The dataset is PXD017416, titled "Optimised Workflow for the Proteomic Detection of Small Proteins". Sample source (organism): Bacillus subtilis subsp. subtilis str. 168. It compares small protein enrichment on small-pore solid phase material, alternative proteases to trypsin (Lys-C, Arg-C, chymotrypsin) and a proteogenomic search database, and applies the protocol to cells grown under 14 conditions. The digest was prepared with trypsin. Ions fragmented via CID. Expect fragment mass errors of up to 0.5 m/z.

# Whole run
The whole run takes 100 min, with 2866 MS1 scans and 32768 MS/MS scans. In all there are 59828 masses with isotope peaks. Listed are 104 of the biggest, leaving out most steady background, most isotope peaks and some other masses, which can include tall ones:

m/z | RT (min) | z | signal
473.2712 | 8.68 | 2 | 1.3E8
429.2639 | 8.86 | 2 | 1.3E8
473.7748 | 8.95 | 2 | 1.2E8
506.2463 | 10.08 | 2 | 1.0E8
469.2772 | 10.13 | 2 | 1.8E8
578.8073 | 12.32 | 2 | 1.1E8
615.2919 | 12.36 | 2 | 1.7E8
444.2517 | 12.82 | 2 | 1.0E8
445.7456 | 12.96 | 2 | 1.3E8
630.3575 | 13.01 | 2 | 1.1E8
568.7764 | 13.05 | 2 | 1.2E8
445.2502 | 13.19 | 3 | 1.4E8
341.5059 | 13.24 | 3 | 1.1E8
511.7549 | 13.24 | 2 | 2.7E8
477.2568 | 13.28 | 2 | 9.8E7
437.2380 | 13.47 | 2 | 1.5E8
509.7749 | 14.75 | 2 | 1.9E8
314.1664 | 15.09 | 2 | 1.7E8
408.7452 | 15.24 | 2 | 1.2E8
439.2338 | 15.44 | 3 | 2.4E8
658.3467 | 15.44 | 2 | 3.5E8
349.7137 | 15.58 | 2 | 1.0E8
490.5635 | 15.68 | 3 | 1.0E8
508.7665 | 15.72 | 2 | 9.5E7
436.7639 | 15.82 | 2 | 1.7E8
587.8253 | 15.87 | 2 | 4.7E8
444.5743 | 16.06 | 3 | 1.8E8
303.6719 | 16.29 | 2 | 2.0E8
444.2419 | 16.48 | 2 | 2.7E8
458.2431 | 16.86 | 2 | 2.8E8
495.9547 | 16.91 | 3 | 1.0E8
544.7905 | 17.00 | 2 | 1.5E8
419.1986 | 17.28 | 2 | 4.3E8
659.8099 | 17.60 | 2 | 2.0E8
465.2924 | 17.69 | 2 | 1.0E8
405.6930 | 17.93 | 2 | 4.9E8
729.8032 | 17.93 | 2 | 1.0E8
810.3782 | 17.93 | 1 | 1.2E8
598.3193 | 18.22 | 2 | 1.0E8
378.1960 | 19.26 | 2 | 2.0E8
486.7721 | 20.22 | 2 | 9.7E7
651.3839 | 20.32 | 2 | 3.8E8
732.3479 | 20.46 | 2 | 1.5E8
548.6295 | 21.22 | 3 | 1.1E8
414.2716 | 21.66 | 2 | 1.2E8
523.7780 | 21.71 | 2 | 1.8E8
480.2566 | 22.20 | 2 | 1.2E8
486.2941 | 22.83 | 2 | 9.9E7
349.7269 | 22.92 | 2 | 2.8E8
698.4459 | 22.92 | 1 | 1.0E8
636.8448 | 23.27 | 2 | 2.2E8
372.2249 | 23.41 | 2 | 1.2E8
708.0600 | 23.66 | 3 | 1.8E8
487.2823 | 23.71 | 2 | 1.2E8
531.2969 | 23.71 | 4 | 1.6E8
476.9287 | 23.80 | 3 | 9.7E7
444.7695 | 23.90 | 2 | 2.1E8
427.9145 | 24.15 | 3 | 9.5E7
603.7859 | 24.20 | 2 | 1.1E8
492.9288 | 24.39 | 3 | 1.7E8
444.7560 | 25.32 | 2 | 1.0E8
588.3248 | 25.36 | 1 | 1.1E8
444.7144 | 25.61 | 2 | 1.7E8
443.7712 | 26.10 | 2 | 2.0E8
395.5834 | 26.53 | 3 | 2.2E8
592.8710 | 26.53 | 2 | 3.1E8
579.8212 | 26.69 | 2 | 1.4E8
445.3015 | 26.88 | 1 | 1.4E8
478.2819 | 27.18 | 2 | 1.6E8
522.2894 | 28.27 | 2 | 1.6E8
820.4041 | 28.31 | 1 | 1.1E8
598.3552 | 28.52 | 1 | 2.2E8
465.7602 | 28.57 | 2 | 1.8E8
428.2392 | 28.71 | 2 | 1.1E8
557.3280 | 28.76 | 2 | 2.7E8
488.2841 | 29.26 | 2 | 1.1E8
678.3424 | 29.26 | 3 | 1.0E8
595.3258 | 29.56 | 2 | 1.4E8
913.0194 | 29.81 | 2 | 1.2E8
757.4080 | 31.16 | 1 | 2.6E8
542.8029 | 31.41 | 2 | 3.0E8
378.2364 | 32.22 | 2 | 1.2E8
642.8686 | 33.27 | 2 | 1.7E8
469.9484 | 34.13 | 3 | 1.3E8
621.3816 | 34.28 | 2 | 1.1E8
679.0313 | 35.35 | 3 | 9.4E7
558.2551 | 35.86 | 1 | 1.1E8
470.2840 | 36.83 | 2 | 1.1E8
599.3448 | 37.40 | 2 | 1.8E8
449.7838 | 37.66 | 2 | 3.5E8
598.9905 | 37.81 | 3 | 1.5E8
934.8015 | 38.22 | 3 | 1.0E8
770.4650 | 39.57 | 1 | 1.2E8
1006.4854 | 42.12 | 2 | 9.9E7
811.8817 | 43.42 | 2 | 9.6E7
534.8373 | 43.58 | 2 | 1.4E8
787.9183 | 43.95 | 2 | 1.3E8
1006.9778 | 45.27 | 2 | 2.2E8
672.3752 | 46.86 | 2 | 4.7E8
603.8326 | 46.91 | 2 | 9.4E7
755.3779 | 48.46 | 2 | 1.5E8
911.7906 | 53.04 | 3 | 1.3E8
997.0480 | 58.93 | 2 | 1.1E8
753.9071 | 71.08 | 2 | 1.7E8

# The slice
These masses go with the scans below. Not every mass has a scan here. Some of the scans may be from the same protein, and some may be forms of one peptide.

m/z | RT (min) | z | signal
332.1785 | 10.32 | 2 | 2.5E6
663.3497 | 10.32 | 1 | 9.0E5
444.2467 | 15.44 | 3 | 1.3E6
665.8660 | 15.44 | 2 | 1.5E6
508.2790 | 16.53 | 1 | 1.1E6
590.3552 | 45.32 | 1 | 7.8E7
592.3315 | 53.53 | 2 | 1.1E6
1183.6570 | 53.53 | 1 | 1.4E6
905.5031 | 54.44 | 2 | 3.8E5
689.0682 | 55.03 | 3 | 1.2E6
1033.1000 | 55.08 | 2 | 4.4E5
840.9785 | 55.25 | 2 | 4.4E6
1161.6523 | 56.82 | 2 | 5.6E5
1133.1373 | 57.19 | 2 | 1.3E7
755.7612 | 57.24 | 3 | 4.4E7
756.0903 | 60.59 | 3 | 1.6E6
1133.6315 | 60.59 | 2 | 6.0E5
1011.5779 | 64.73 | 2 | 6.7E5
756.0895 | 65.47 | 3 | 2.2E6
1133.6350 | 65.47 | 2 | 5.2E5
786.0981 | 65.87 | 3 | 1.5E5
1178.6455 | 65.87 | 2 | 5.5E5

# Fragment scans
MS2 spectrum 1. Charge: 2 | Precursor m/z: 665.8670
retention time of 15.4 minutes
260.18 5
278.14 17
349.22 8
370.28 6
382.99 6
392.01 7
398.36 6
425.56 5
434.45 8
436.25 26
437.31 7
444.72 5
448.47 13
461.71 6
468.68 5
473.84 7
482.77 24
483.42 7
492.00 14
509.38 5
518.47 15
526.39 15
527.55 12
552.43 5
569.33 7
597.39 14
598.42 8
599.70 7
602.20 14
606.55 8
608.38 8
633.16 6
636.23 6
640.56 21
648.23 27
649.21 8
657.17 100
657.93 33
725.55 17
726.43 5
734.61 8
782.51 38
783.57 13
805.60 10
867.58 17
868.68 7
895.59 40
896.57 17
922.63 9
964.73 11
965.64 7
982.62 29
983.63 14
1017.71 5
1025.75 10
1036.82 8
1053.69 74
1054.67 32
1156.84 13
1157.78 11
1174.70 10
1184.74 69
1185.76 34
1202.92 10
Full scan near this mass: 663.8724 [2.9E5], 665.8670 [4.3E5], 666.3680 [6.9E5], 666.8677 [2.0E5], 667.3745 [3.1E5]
Possible peptides:
1) RQLQAAGGISAMK - secure, 99%
From: Cell division protein FtsZ (ftsZ, P17865)
Assignments: 657.17 (p-H2O^2), 1053.69 (b(11)), 1184.74 (b(12)), 895.59 (b(9)), 782.51 (b(8)), 1185.76 (b(12) isotope), 1054.67 (b(11) isotope), 982.62 (b(10)), 436.25 (y(4)), 278.14 (y(2)), 867.58 (a(9)), 896.57 (b(9) isotope), 725.55 (b(7)), 526.39 (b(4)), 597.39 (b(5)), 983.63 (b(10) isotope), 492.00 (b(10)^2), 448.47 (b(9)^2), 783.57 (b(8) isotope), 805.60 (y(9)), 1174.70 (y(12)), 349.22 (y(3)), 606.55 (y(6)), 569.33 (a(5)), 437.31 (y(4) isotope), 398.36 (b(3)), 370.28 (a(3)), 509.38 (b(4)-NH3), 726.43 (b(7) isotope), 260.18 (y(2)-H2O)

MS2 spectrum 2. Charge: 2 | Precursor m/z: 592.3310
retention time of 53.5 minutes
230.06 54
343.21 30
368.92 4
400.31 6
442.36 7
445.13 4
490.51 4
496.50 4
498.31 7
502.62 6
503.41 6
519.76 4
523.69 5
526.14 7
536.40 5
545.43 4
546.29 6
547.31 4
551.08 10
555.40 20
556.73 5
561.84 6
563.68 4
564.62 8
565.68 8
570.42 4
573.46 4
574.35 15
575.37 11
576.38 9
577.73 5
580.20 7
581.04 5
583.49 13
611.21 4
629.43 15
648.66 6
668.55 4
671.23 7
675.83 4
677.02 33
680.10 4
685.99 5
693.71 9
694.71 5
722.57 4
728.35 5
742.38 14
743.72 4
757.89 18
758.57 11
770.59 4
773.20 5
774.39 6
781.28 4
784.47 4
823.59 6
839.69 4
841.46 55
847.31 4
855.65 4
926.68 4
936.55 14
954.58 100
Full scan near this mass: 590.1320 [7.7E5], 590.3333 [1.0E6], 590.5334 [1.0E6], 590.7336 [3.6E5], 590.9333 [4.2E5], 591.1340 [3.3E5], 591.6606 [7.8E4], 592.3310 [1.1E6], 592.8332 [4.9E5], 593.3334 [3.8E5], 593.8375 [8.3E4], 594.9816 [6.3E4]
Possible peptides:
1) EAVDTLIVIPN - secure, 99%
From: Cell division protein FtsZ (ftsZ, P17865)
Assignments: 954.58 (b(9)), 841.46 (b(8)), 230.06 (y(2)), 343.21 (y(3)), 555.40 (y(5)), 629.43 (b(6)), 742.38 (b(7)), 936.55 (b(9)-H2O), 583.49 (p-H2O^2), 498.31 (b(5)-H2O), 442.36 (y(4))

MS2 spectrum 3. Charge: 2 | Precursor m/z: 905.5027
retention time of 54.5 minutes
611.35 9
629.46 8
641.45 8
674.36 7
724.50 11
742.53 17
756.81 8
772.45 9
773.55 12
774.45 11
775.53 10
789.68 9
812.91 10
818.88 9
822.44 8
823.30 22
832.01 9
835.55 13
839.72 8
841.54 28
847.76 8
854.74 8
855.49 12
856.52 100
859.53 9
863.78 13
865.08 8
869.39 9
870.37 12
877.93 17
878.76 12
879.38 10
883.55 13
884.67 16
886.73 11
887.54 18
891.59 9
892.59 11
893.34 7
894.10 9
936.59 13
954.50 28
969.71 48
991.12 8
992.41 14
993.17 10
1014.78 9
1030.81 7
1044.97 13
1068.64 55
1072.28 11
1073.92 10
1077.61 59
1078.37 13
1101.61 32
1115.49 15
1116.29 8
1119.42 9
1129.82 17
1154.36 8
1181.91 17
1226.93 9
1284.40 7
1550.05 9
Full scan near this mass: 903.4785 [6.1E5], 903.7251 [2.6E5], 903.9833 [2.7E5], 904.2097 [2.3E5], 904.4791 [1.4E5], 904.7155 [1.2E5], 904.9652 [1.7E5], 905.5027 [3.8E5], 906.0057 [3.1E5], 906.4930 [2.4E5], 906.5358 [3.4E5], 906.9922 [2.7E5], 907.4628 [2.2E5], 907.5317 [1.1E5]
Compared with scan 2, this peptide measures about 626.34 Da heavier. Recurring here: scan 2's b(6), b(7), b(8) and b(9). Shifted by that mass: that scan's y(2) to 856.52 (y(7) here), y(3) to 969.71 (y(8) here), y(4) to 1068.64 (y(9) here), y(5) to 1181.91 (y(10) here).
Possible peptides:
1) EAVDTLIVIPNDRILE - probable, 90%
From: Cell division protein FtsZ (ftsZ, P17865)
Assignments: 856.52 (y(7)), 1068.64 (y(9)), 969.71 (y(8)), 954.50 (b(9)), 841.54 (b(8)), 1181.91 (y(10)), 742.53 (b(7)), 936.59 (b(9)-H2O), 724.50 (b(7)-H2O), 611.35 (b(6)-H2O), 1550.05 (b(14)), 629.46 (b(6))

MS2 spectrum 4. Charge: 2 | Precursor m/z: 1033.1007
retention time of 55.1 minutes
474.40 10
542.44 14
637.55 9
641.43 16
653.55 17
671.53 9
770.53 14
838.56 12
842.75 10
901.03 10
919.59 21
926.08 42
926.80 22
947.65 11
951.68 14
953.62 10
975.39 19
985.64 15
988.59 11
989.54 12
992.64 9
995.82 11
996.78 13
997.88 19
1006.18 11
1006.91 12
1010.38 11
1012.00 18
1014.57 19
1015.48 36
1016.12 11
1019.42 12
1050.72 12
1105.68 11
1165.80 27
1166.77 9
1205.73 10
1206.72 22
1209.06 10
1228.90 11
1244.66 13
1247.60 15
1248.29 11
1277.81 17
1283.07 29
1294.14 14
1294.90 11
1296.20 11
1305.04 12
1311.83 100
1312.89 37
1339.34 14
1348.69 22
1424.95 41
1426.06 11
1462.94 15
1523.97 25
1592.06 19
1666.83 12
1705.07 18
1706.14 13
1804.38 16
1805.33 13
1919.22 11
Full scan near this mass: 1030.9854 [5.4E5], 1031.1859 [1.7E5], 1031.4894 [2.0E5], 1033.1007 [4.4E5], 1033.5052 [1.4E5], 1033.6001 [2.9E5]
Possible peptides:
1) VDTLIVIPNDRILEIVDK - secure, 99%
From: Cell division protein FtsZ (ftsZ, P17865)
Assignments: 1311.83 (y(11)), 926.08 (y(16)^2), 1424.95 (y(12)), 1312.89 (y(11) isotope), 1523.97 (y(13)), 1592.06 (b(14)), 1705.07 (b(15)), 641.43 (b(6)), 985.64 (y(8)), 1462.94 (b(13)), 542.44 (b(5)), 1706.14 (b(15) isotope), 1919.22 (b(17)), 947.65 (b(9)-H2O), 1426.06 (y(12) isotope), 474.40 (y(4))

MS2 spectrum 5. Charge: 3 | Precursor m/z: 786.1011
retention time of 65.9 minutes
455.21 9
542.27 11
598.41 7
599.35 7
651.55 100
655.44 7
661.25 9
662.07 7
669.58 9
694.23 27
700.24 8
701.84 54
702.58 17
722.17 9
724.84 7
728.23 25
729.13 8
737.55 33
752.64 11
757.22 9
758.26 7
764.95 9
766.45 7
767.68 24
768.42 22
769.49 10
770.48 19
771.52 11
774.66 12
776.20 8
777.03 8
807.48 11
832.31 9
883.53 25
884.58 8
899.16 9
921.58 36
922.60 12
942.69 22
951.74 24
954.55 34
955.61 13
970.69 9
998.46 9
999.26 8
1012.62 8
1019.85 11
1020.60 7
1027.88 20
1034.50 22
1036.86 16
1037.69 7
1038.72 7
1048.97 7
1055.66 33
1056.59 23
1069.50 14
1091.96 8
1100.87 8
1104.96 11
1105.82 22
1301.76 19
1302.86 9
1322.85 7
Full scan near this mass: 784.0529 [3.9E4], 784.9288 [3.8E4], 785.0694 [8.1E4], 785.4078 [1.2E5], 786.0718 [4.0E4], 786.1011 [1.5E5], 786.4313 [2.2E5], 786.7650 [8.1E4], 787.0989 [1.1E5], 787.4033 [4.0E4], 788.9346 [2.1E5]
Possible peptides:
1) GVQGISDLIATPGLINLDFADVK - secure, 99%
From: Cell division protein FtsZ (ftsZ, P17865)
Assignments: 651.55 (y(12)^2), 701.84 (y(13)^2), 921.58 (y(8)), 954.55 (b(10)), 1055.66 (b(11)), 737.55 (y(14)^2), 883.53 (b(9)), 951.74 (y(18)^2), 1056.59 (b(11) isotope), 1105.82 (b(22)^2), 942.69 (y(18)-H2O^2), 1034.50 (y(9)), 1301.76 (y(12)), 770.48 (b(8)), 1036.86 (y(20)^2), 955.61 (b(10) isotope), 922.60 (y(8) isotope), 542.27 (b(6)), 807.48 (y(7)), 771.52 (b(8) isotope), 832.31 (b(17)^2), 1302.86 (y(12) isotope), 899.16 (y(17)-H2O^2), 455.21 (b(5)), 1100.87 (y(21)^2), 884.58 (b(9) isotope), 766.45 (b(16)-H2O^2), 1322.85 (b(14))

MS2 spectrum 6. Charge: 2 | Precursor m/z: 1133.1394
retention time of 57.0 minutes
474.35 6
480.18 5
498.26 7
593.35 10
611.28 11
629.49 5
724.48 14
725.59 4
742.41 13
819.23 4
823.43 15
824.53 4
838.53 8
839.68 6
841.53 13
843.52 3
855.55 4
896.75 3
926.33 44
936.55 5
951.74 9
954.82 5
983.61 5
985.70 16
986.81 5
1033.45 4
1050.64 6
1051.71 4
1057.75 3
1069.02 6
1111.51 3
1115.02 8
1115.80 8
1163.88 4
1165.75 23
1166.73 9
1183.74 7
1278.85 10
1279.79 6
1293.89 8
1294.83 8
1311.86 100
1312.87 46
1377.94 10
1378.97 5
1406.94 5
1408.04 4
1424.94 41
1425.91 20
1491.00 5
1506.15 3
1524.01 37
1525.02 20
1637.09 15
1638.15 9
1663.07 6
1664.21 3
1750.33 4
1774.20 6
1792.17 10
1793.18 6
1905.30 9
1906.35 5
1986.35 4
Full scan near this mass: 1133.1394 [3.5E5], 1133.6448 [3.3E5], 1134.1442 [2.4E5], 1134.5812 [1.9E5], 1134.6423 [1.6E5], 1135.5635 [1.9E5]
Relative to scan 4, this peptide measures about 200.08 Da heavier. Shared peaks include that scan's y(4), y(8), y(11), y(12), y(13) and y(16)^2. Moved by the same mass: scan 4's b(5) to 742.41 (b(7) here), b(6) to 841.53 (b(8) here), b(13) to 1663.07 (b(15) here), b(14) to 1792.17 (b(16) here), b(15) to 1905.30 (b(17) here).
Possible peptides:
1) EAVDTLIVIPNDRILEIVDK - secure, 99%
From: Cell division protein FtsZ (ftsZ, P17865)
Assignments: 1311.86 (y(11)), 1312.87 (y(11) isotope), 926.33 (y(16)^2), 1424.94 (y(12)), 1524.01 (y(13)), 1165.75 (b(11)), 1425.91 (y(12) isotope), 1525.02 (y(13) isotope), 985.70 (y(8)), 823.43 (b(8)-H2O or b(15)-H2O^2), 1637.09 (y(14)), 724.48 (b(7)-H2O), 742.41 (b(7)), 841.53 (b(8)), 611.28 (b(6)-H2O), 1792.17 (b(16)), 1638.15 (y(14) isotope), 1905.30 (b(17)), 1166.73 (b(11) isotope), 1294.83 (y(11)-NH3), 1293.89 (y(11)-H2O), 498.26 (b(5)-H2O), 1774.20 (b(16)-H2O), 474.35 (y(4)), 1663.07 (b(15)), 1793.18 (b(16) isotope), 983.61 (y(17)^2), 936.55 (b(9)-H2O), 629.49 (b(6)), 986.81 (y(8) isotope), 1906.35 (b(17) isotope), 954.82 (b(9)), 1406.94 (y(12)-H2O), 1033.45 (y(18)^2), 725.59 (b(7)-H2O isotope), 819.23 (y(14)^2), 1986.35 (b(18)-H2O), 1408.04 (y(12)-H2O isotope), 1664.21 (b(15) isotope)

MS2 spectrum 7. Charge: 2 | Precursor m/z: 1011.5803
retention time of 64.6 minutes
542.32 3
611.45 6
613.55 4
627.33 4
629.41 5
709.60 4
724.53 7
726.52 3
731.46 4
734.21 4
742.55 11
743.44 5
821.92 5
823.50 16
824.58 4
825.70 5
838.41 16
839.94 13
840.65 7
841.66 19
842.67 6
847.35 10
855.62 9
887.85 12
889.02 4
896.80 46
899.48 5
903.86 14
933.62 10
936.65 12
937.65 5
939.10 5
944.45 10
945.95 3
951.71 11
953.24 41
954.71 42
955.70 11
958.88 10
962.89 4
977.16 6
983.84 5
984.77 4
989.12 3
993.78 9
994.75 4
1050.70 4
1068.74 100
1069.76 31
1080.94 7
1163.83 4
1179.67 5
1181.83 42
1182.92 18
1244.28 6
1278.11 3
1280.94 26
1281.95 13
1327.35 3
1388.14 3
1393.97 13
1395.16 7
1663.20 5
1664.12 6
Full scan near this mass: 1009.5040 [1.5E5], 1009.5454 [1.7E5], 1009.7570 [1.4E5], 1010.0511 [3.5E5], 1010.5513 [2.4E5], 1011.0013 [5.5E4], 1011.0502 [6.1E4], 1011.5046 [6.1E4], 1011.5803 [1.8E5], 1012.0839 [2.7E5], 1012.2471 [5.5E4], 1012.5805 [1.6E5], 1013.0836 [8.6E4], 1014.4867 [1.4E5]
Against scan 3, this peptide measures about 212.16 Da heavier. Shared peaks include that scan's b(6), b(8) and b(9). Shifted by that mass: scan 3's y(7) to 1068.74 (y(9) here), y(8) to 1181.83 (y(10) here), y(9) to 1280.94 (y(11) here), y(10) to 1393.97 (y(12) here).
Possible peptides:
1) EAVDTLIVIPNDRILEIV - probable, 90%
From: Cell division protein FtsZ (ftsZ, P17865)
Assignments: 1068.74 (y(9)), 896.80 (b(16)^2), 954.71 (b(9)), 1181.83 (y(10)), 953.24 (b(17)^2), 1069.76 (y(9) isotope), 1280.94 (y(11)), 841.66 (b(8)), 1182.92 (y(10) isotope), 823.50 (b(8)-H2O), 1393.97 (y(12)), 1281.95 (y(11) isotope), 936.65 (b(9)-H2O), 742.55 (b(7) or y(6)), 955.70 (b(9) isotope), 724.53 (b(7)-H2O), 1395.16 (y(12) isotope), 840.65 (y(7)-NH3), 842.67 (b(8) isotope), 611.45 (b(6)-H2O), 1664.12 (b(15) isotope), 629.41 (b(6)), 1663.20 (b(15)), 937.65 (b(9)-H2O isotope), 1050.70 (y(9)-H2O), 1163.83 (y(10)-H2O)

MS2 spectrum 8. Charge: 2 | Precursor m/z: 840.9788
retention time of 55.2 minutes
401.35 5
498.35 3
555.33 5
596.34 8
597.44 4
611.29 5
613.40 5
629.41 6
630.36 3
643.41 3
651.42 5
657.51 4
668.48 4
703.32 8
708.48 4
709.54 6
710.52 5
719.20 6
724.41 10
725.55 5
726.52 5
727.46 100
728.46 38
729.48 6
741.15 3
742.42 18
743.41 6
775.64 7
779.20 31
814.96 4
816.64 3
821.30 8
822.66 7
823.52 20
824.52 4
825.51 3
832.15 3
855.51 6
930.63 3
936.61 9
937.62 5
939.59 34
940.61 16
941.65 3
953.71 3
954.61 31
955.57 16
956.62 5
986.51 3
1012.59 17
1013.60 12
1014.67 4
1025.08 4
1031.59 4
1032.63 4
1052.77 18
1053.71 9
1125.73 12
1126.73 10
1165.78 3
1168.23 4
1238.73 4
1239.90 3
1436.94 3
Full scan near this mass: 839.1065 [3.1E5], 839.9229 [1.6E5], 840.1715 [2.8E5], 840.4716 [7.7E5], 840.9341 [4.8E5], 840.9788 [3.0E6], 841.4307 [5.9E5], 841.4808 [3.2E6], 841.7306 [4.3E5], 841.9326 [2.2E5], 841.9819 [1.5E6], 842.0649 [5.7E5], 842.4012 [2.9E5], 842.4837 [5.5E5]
Compared with scan 3, this peptide measures about 129.05 Da lighter. Shared peaks include that scan's b(6), b(7) and b(9). Shifted by that mass: scan 3's y(7) to 727.46 (y(6) here), y(9) to 939.59 (y(8) here), y(10) to 1052.77 (y(9) here).
Possible peptides:
1) EAVDTLIVIPNDRIL - secure, 99%
From: Cell division protein FtsZ (ftsZ, P17865)
Assignments: 727.46 (y(6)), 728.46 (y(6) isotope), 939.59 (y(8)), 954.61 (b(9)), 823.52 (b(8)-H2O or y(7)-NH3), 1052.77 (y(9)), 742.42 (b(7)), 940.61 (y(8) isotope), 955.57 (b(9) isotope), 724.41 (b(7)-H2O), 1053.71 (y(9) isotope), 936.61 (b(9)-H2O), 629.41 (b(6)), 743.41 (b(7) isotope), 709.54 (y(6)-H2O), 401.35 (y(3)), 725.55 (b(7)-H2O isotope), 937.62 (b(9)-H2O isotope), 611.29 (b(6)-H2O), 613.40 (y(5)-NH3), 832.15 (p-H2O^2), 1436.94 (b(13)), 630.36 (y(5)), 741.15 (y(13)^2)

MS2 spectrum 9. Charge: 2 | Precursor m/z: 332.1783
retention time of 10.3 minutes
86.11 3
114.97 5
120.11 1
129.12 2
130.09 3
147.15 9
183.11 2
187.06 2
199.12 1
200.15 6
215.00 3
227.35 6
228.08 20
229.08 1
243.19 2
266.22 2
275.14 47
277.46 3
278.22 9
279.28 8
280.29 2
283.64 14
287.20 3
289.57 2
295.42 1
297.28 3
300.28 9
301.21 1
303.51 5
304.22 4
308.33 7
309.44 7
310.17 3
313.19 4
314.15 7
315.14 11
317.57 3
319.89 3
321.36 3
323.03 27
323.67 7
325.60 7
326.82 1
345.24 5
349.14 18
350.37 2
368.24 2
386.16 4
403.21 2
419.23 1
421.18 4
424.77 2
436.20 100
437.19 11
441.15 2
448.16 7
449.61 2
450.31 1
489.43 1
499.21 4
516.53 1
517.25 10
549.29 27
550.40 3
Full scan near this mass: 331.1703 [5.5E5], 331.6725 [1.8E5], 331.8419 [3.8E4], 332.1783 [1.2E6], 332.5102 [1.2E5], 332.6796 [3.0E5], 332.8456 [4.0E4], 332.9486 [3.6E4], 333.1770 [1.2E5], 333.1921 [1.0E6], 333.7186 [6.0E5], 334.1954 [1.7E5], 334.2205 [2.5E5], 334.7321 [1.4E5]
Relative to scan 1, the neutral mass is about 667.38 Da lighter. Recurring here: that scan's y(2), y(3) and y(4). Shifted by that mass: that scan's b(8) to 114.97 (b(2) here), b(9) to 228.08 (b(3) here), b(10) to 315.14 (b(4) here), b(11) to 386.16 (b(5) here), b(12) to 517.25 (b(6) here).
Possible peptides:
1) GGISAMK - secure, 99%
From: Cell division protein FtsZ (ftsZ, P17865)
Assignments: 436.20 (y(4)), 275.14 (y(5)^2), 323.03 (p-H2O^2), 549.29 (y(5)), 228.08 (b(3)), 349.14 (y(3)), 315.14 (b(4)), 437.19 (y(4) isotope), 517.25 (b(6)), 147.15 (y(1)), 278.22 (y(2)), 200.15 (a(3)), 114.97 (b(2)), 386.16 (b(5)), 499.21 (b(6)-H2O), 550.40 (y(5) isotope), 86.11 (L/I immonium), 287.20 (a(4)), 130.09 (y(1)-NH3)

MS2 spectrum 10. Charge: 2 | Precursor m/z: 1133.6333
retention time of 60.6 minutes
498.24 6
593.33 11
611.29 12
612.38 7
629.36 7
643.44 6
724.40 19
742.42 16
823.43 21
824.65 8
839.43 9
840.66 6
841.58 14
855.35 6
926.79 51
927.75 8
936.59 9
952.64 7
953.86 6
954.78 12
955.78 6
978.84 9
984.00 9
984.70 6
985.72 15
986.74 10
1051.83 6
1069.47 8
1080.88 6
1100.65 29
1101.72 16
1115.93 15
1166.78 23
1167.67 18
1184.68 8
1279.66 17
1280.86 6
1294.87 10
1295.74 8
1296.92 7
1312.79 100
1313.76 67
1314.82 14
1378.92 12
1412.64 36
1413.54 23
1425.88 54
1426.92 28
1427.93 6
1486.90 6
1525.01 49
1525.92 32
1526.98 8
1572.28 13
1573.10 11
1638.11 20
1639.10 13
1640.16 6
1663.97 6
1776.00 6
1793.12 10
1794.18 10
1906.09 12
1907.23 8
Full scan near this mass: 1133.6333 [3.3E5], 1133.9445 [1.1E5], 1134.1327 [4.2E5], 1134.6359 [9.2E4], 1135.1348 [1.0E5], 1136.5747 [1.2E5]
Compared with scan 6, the neutral mass is about 0.99 Da heavier. Shared peaks include that scan's b(6), b(7), b(8), b(9), y(8), y(16)^2 and y(17)^2.
Possible peptides:
1) EAVDTLIVIPN[+0.9840]DRILEIVDK - probable, 90%
From: Cell division protein FtsZ (ftsZ, P17865)
Assignments: 1312.79 (y(11)), 1313.76 (y(11) isotope), 1425.88 (y(12)), 926.79 (y(16)^2), 1525.01 (y(13)), 1525.92 (y(13) isotope), 1100.65 (y(9)), 1426.92 (y(12) isotope), 1166.78 (b(11)), 823.43 (b(8)-H2O), 1638.11 (y(14)), 724.40 (b(7)-H2O), 1167.67 (b(11) isotope), 742.42 (b(7)), 1101.72 (y(9) isotope), 985.72 (y(8)), 841.58 (b(8)), 1639.10 (y(14) isotope), 1906.09 (b(17)), 954.78 (b(9)), 611.29 (b(6)-H2O), 1794.18 (b(16) isotope), 1793.12 (b(16)), 1294.87 (y(11)-H2O), 986.74 (y(8) isotope), 936.59 (b(9)-H2O), 984.00 (y(17)^2), 1907.23 (b(17) isotope), 1069.47 (y(19)^2), 629.36 (b(6)), 1051.83 (b(10)), 955.78 (b(9) isotope), 1663.97 (b(15)), 1776.00 (b(16)-NH3), 498.24 (b(5)-H2O)

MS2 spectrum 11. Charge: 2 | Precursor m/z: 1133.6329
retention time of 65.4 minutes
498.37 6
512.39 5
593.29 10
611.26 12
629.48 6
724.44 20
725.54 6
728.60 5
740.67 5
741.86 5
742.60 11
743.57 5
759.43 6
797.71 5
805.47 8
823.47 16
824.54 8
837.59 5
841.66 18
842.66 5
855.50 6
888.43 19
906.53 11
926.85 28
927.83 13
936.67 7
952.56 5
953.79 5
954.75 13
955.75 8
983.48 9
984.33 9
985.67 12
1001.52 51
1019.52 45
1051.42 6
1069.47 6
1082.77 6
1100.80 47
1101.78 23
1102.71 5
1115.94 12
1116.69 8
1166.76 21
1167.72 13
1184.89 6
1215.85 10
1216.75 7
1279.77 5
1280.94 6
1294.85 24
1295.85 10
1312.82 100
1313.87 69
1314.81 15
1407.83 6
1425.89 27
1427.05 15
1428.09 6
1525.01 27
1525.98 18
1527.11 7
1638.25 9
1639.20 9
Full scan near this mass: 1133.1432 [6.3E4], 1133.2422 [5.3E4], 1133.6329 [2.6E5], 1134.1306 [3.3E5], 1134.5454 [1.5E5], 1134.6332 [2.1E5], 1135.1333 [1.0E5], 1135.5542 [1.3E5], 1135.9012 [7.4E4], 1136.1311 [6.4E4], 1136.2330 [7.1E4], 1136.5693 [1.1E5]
The same precursor as scan 10, but 5 min later. Shared peaks include that scan's y(8), y(9), y(11), y(12), y(13), y(14), y(16)^2 and y(19)^2.
Possible peptides:
1) EAVDTLIVIPN[+0.9840]DRILEIVDK - secure, 98%
From: Cell division protein FtsZ (ftsZ, P17865)
Assignments: 1312.82 (y(11)), 1313.87 (y(11) isotope), 1100.80 (y(9)), 926.85 (y(16)^2), 1425.89 (y(12)), 1525.01 (y(13)), 1294.85 (y(11)-H2O), 1101.78 (y(9) isotope), 1166.76 (b(11)), 724.44 (b(7)-H2O), 1525.98 (y(13) isotope), 841.66 (b(8)), 1427.05 (y(12) isotope), 954.75 (b(9)), 1167.72 (b(11) isotope), 985.67 (y(8)), 742.60 (b(7)), 1215.85 (y(10)), 1638.25 (y(14)), 1639.20 (y(14) isotope), 955.75 (b(9) isotope), 1216.75 (y(10) isotope), 936.67 (b(9)-H2O), 1069.47 (y(19)^2), 629.48 (b(6)), 1082.77 (y(9)-H2O), 1407.83 (y(12)-H2O), 498.37 (b(5)-H2O), 743.57 (b(7) isotope), 842.66 (b(8) isotope)

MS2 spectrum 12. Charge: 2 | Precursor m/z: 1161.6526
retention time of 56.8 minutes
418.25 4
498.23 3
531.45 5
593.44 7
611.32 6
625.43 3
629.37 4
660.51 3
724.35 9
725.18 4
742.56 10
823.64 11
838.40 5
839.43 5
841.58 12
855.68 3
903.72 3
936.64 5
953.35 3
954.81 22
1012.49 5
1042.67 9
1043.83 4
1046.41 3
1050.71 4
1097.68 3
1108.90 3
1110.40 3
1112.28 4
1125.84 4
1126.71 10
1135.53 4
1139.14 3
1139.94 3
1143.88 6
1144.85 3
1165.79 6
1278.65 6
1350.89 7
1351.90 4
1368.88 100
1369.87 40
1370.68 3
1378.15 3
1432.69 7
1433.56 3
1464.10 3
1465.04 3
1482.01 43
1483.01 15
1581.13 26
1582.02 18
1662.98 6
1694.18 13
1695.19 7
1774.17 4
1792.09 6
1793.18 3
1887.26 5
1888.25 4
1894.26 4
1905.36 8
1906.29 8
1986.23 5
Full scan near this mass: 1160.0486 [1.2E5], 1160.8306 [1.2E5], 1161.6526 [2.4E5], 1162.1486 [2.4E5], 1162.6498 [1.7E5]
Against scan 6, the neutral mass is about 57.03 Da heavier. Recurring here: scan 6's b(6), b(7), b(8), b(11), b(15), b(16) and b(17). Moved by the same mass: that scan's y(4) to 531.45, y(8) to 1042.67, y(11) to 1368.88, y(12) to 1482.01, y(13) to 1581.13.
Possible peptides:
1) EAVDTLIVIPNDRILEIVD[+57.0215]K - favoured, 70%
From: Cell division protein FtsZ (ftsZ, P17865), if the peptide is right
Assignments: 1368.88 (y(11)), 1482.01 (y(12)), 1369.87 (y(11) isotope), 1581.13 (y(13)), 954.81 (b(9) or y(16)^2), 1582.02 (y(13) isotope), 1483.01 (y(12) isotope), 1694.18 (y(14)), 841.58 (b(8)), 823.64 (b(8)-H2O), 742.56 (b(7)), 724.35 (b(7)-H2O), 1042.67 (y(8)), 1905.36 (b(17)), 1906.29 (b(17) isotope), 1350.89 (y(11)-H2O), 1695.19 (y(14) isotope), 1662.98 (b(15)), 1165.79 (b(11)), 611.32 (b(6)-H2O), 1792.09 (b(16)), 531.45 (y(4)), 1887.26 (b(17)-H2O), 1986.23 (b(18)-H2O), 936.64 (b(9)-H2O), 1043.83 (y(8) isotope), 1774.17 (b(16)-H2O), 629.37 (b(6)), 418.25 (y(3)), 725.18 (b(7)-H2O isotope), 498.23 (b(5)-H2O), 1793.18 (b(16) isotope), 1464.10 (y(12)-H2O), 660.51 (y(5))

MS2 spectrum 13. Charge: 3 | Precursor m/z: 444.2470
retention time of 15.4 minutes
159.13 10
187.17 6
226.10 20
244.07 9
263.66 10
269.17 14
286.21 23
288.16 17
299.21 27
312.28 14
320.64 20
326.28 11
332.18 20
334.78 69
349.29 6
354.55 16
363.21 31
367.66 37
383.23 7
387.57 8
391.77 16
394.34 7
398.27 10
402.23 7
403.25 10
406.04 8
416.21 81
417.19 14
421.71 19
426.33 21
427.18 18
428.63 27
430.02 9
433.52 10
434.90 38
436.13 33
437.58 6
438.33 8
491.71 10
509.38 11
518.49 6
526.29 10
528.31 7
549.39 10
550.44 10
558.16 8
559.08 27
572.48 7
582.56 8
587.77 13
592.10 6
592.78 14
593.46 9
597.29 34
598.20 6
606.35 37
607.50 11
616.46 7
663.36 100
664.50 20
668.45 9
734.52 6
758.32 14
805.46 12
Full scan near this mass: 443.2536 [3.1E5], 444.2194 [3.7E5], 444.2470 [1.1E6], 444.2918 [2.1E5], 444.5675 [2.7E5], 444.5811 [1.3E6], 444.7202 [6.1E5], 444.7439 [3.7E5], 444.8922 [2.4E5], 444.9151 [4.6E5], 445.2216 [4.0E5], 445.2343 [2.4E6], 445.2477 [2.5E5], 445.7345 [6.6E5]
The same neutral mass as scan 1, at another charge and at about the same time. Recurring here: scan 1's b(3), b(4), b(5), b(10)^2, y(3), y(6) and y(9).
Possible peptides:
1) RQLQAAGGISAMK - secure, 99%
From: Cell division protein FtsZ (ftsZ, P17865)
Assignments: 663.36 (y(7)), 334.78 (b(6)^2), 367.66 (y(8)^2), 606.35 (y(6)), 597.29 (b(5)), 363.21 (b(7)^2), 299.21 (b(5)^2), 332.18 (y(7)^2 or y(3)-NH3), 664.50 (y(7) isotope), 391.77 (b(8)^2), 592.78 (b(12)^2), 587.77 (y(12)^2), 805.46 (y(9)), 607.50 (y(6) isotope), 549.39 (y(5)), 491.71 (b(10)^2), 263.66 (b(4)^2), 526.29 (b(4)), 398.27 (b(3)), 403.25 (y(9)^2), 668.45 (b(6)), 438.33 (p-H2O^3), 394.34 (y(9)-H2O^2), 598.20 (b(5) isotope), 518.49 (b(11)-H2O^2), 734.52 (y(8)), 349.29 (y(3))

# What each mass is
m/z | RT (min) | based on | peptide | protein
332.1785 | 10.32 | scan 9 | GGISAMK | ftsZ
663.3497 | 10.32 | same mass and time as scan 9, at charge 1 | GGISAMK | ftsZ
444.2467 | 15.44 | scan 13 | RQLQAAGGISAMK | ftsZ
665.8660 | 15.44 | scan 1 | RQLQAAGGISAMK | ftsZ
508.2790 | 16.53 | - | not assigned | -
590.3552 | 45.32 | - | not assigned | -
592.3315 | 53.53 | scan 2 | EAVDTLIVIPN | ftsZ
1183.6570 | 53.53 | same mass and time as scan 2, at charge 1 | EAVDTLIVIPN | ftsZ
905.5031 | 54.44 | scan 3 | EAVDTLIVIPNDRILE | ftsZ
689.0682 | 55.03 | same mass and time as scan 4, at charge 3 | VDTLIVIPNDRILEIVDK | ftsZ
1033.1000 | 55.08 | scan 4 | VDTLIVIPNDRILEIVDK | ftsZ
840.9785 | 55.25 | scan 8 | EAVDTLIVIPNDRIL | ftsZ
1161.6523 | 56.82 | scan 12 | EAVDTLIVIPNDRILEIVD[+57.0215]K (uncertain) | ftsZ, if the peptide is right
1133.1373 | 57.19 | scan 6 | EAVDTLIVIPNDRILEIVDK | ftsZ
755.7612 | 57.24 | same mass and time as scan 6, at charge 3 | EAVDTLIVIPNDRILEIVDK | ftsZ
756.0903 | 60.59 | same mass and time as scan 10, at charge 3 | EAVDTLIVIPN[+0.9840]DRILEIVDK | ftsZ
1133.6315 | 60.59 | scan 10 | EAVDTLIVIPN[+0.9840]DRILEIVDK | ftsZ
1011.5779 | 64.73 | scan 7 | EAVDTLIVIPNDRILEIV | ftsZ
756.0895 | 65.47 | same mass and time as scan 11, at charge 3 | EAVDTLIVIPN[+0.9840]DRILEIVDK | ftsZ
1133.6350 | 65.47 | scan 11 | EAVDTLIVIPN[+0.9840]DRILEIVDK | ftsZ
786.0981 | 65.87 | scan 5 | GVQGISDLIATPGLINLDFADVK | ftsZ
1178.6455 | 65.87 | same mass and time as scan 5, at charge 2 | GVQGISDLIATPGLINLDFADVK | ftsZ

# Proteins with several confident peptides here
- Scans 1, 2, 3, 4, 5, 6, 7, 8, 9, 10, 11 and 13: 9 peptides of Cell division protein FtsZ (ftsZ, P17865). These scans cover residues 143-175 and 193-215 of its 382 residues. Scan 12 may belong here too.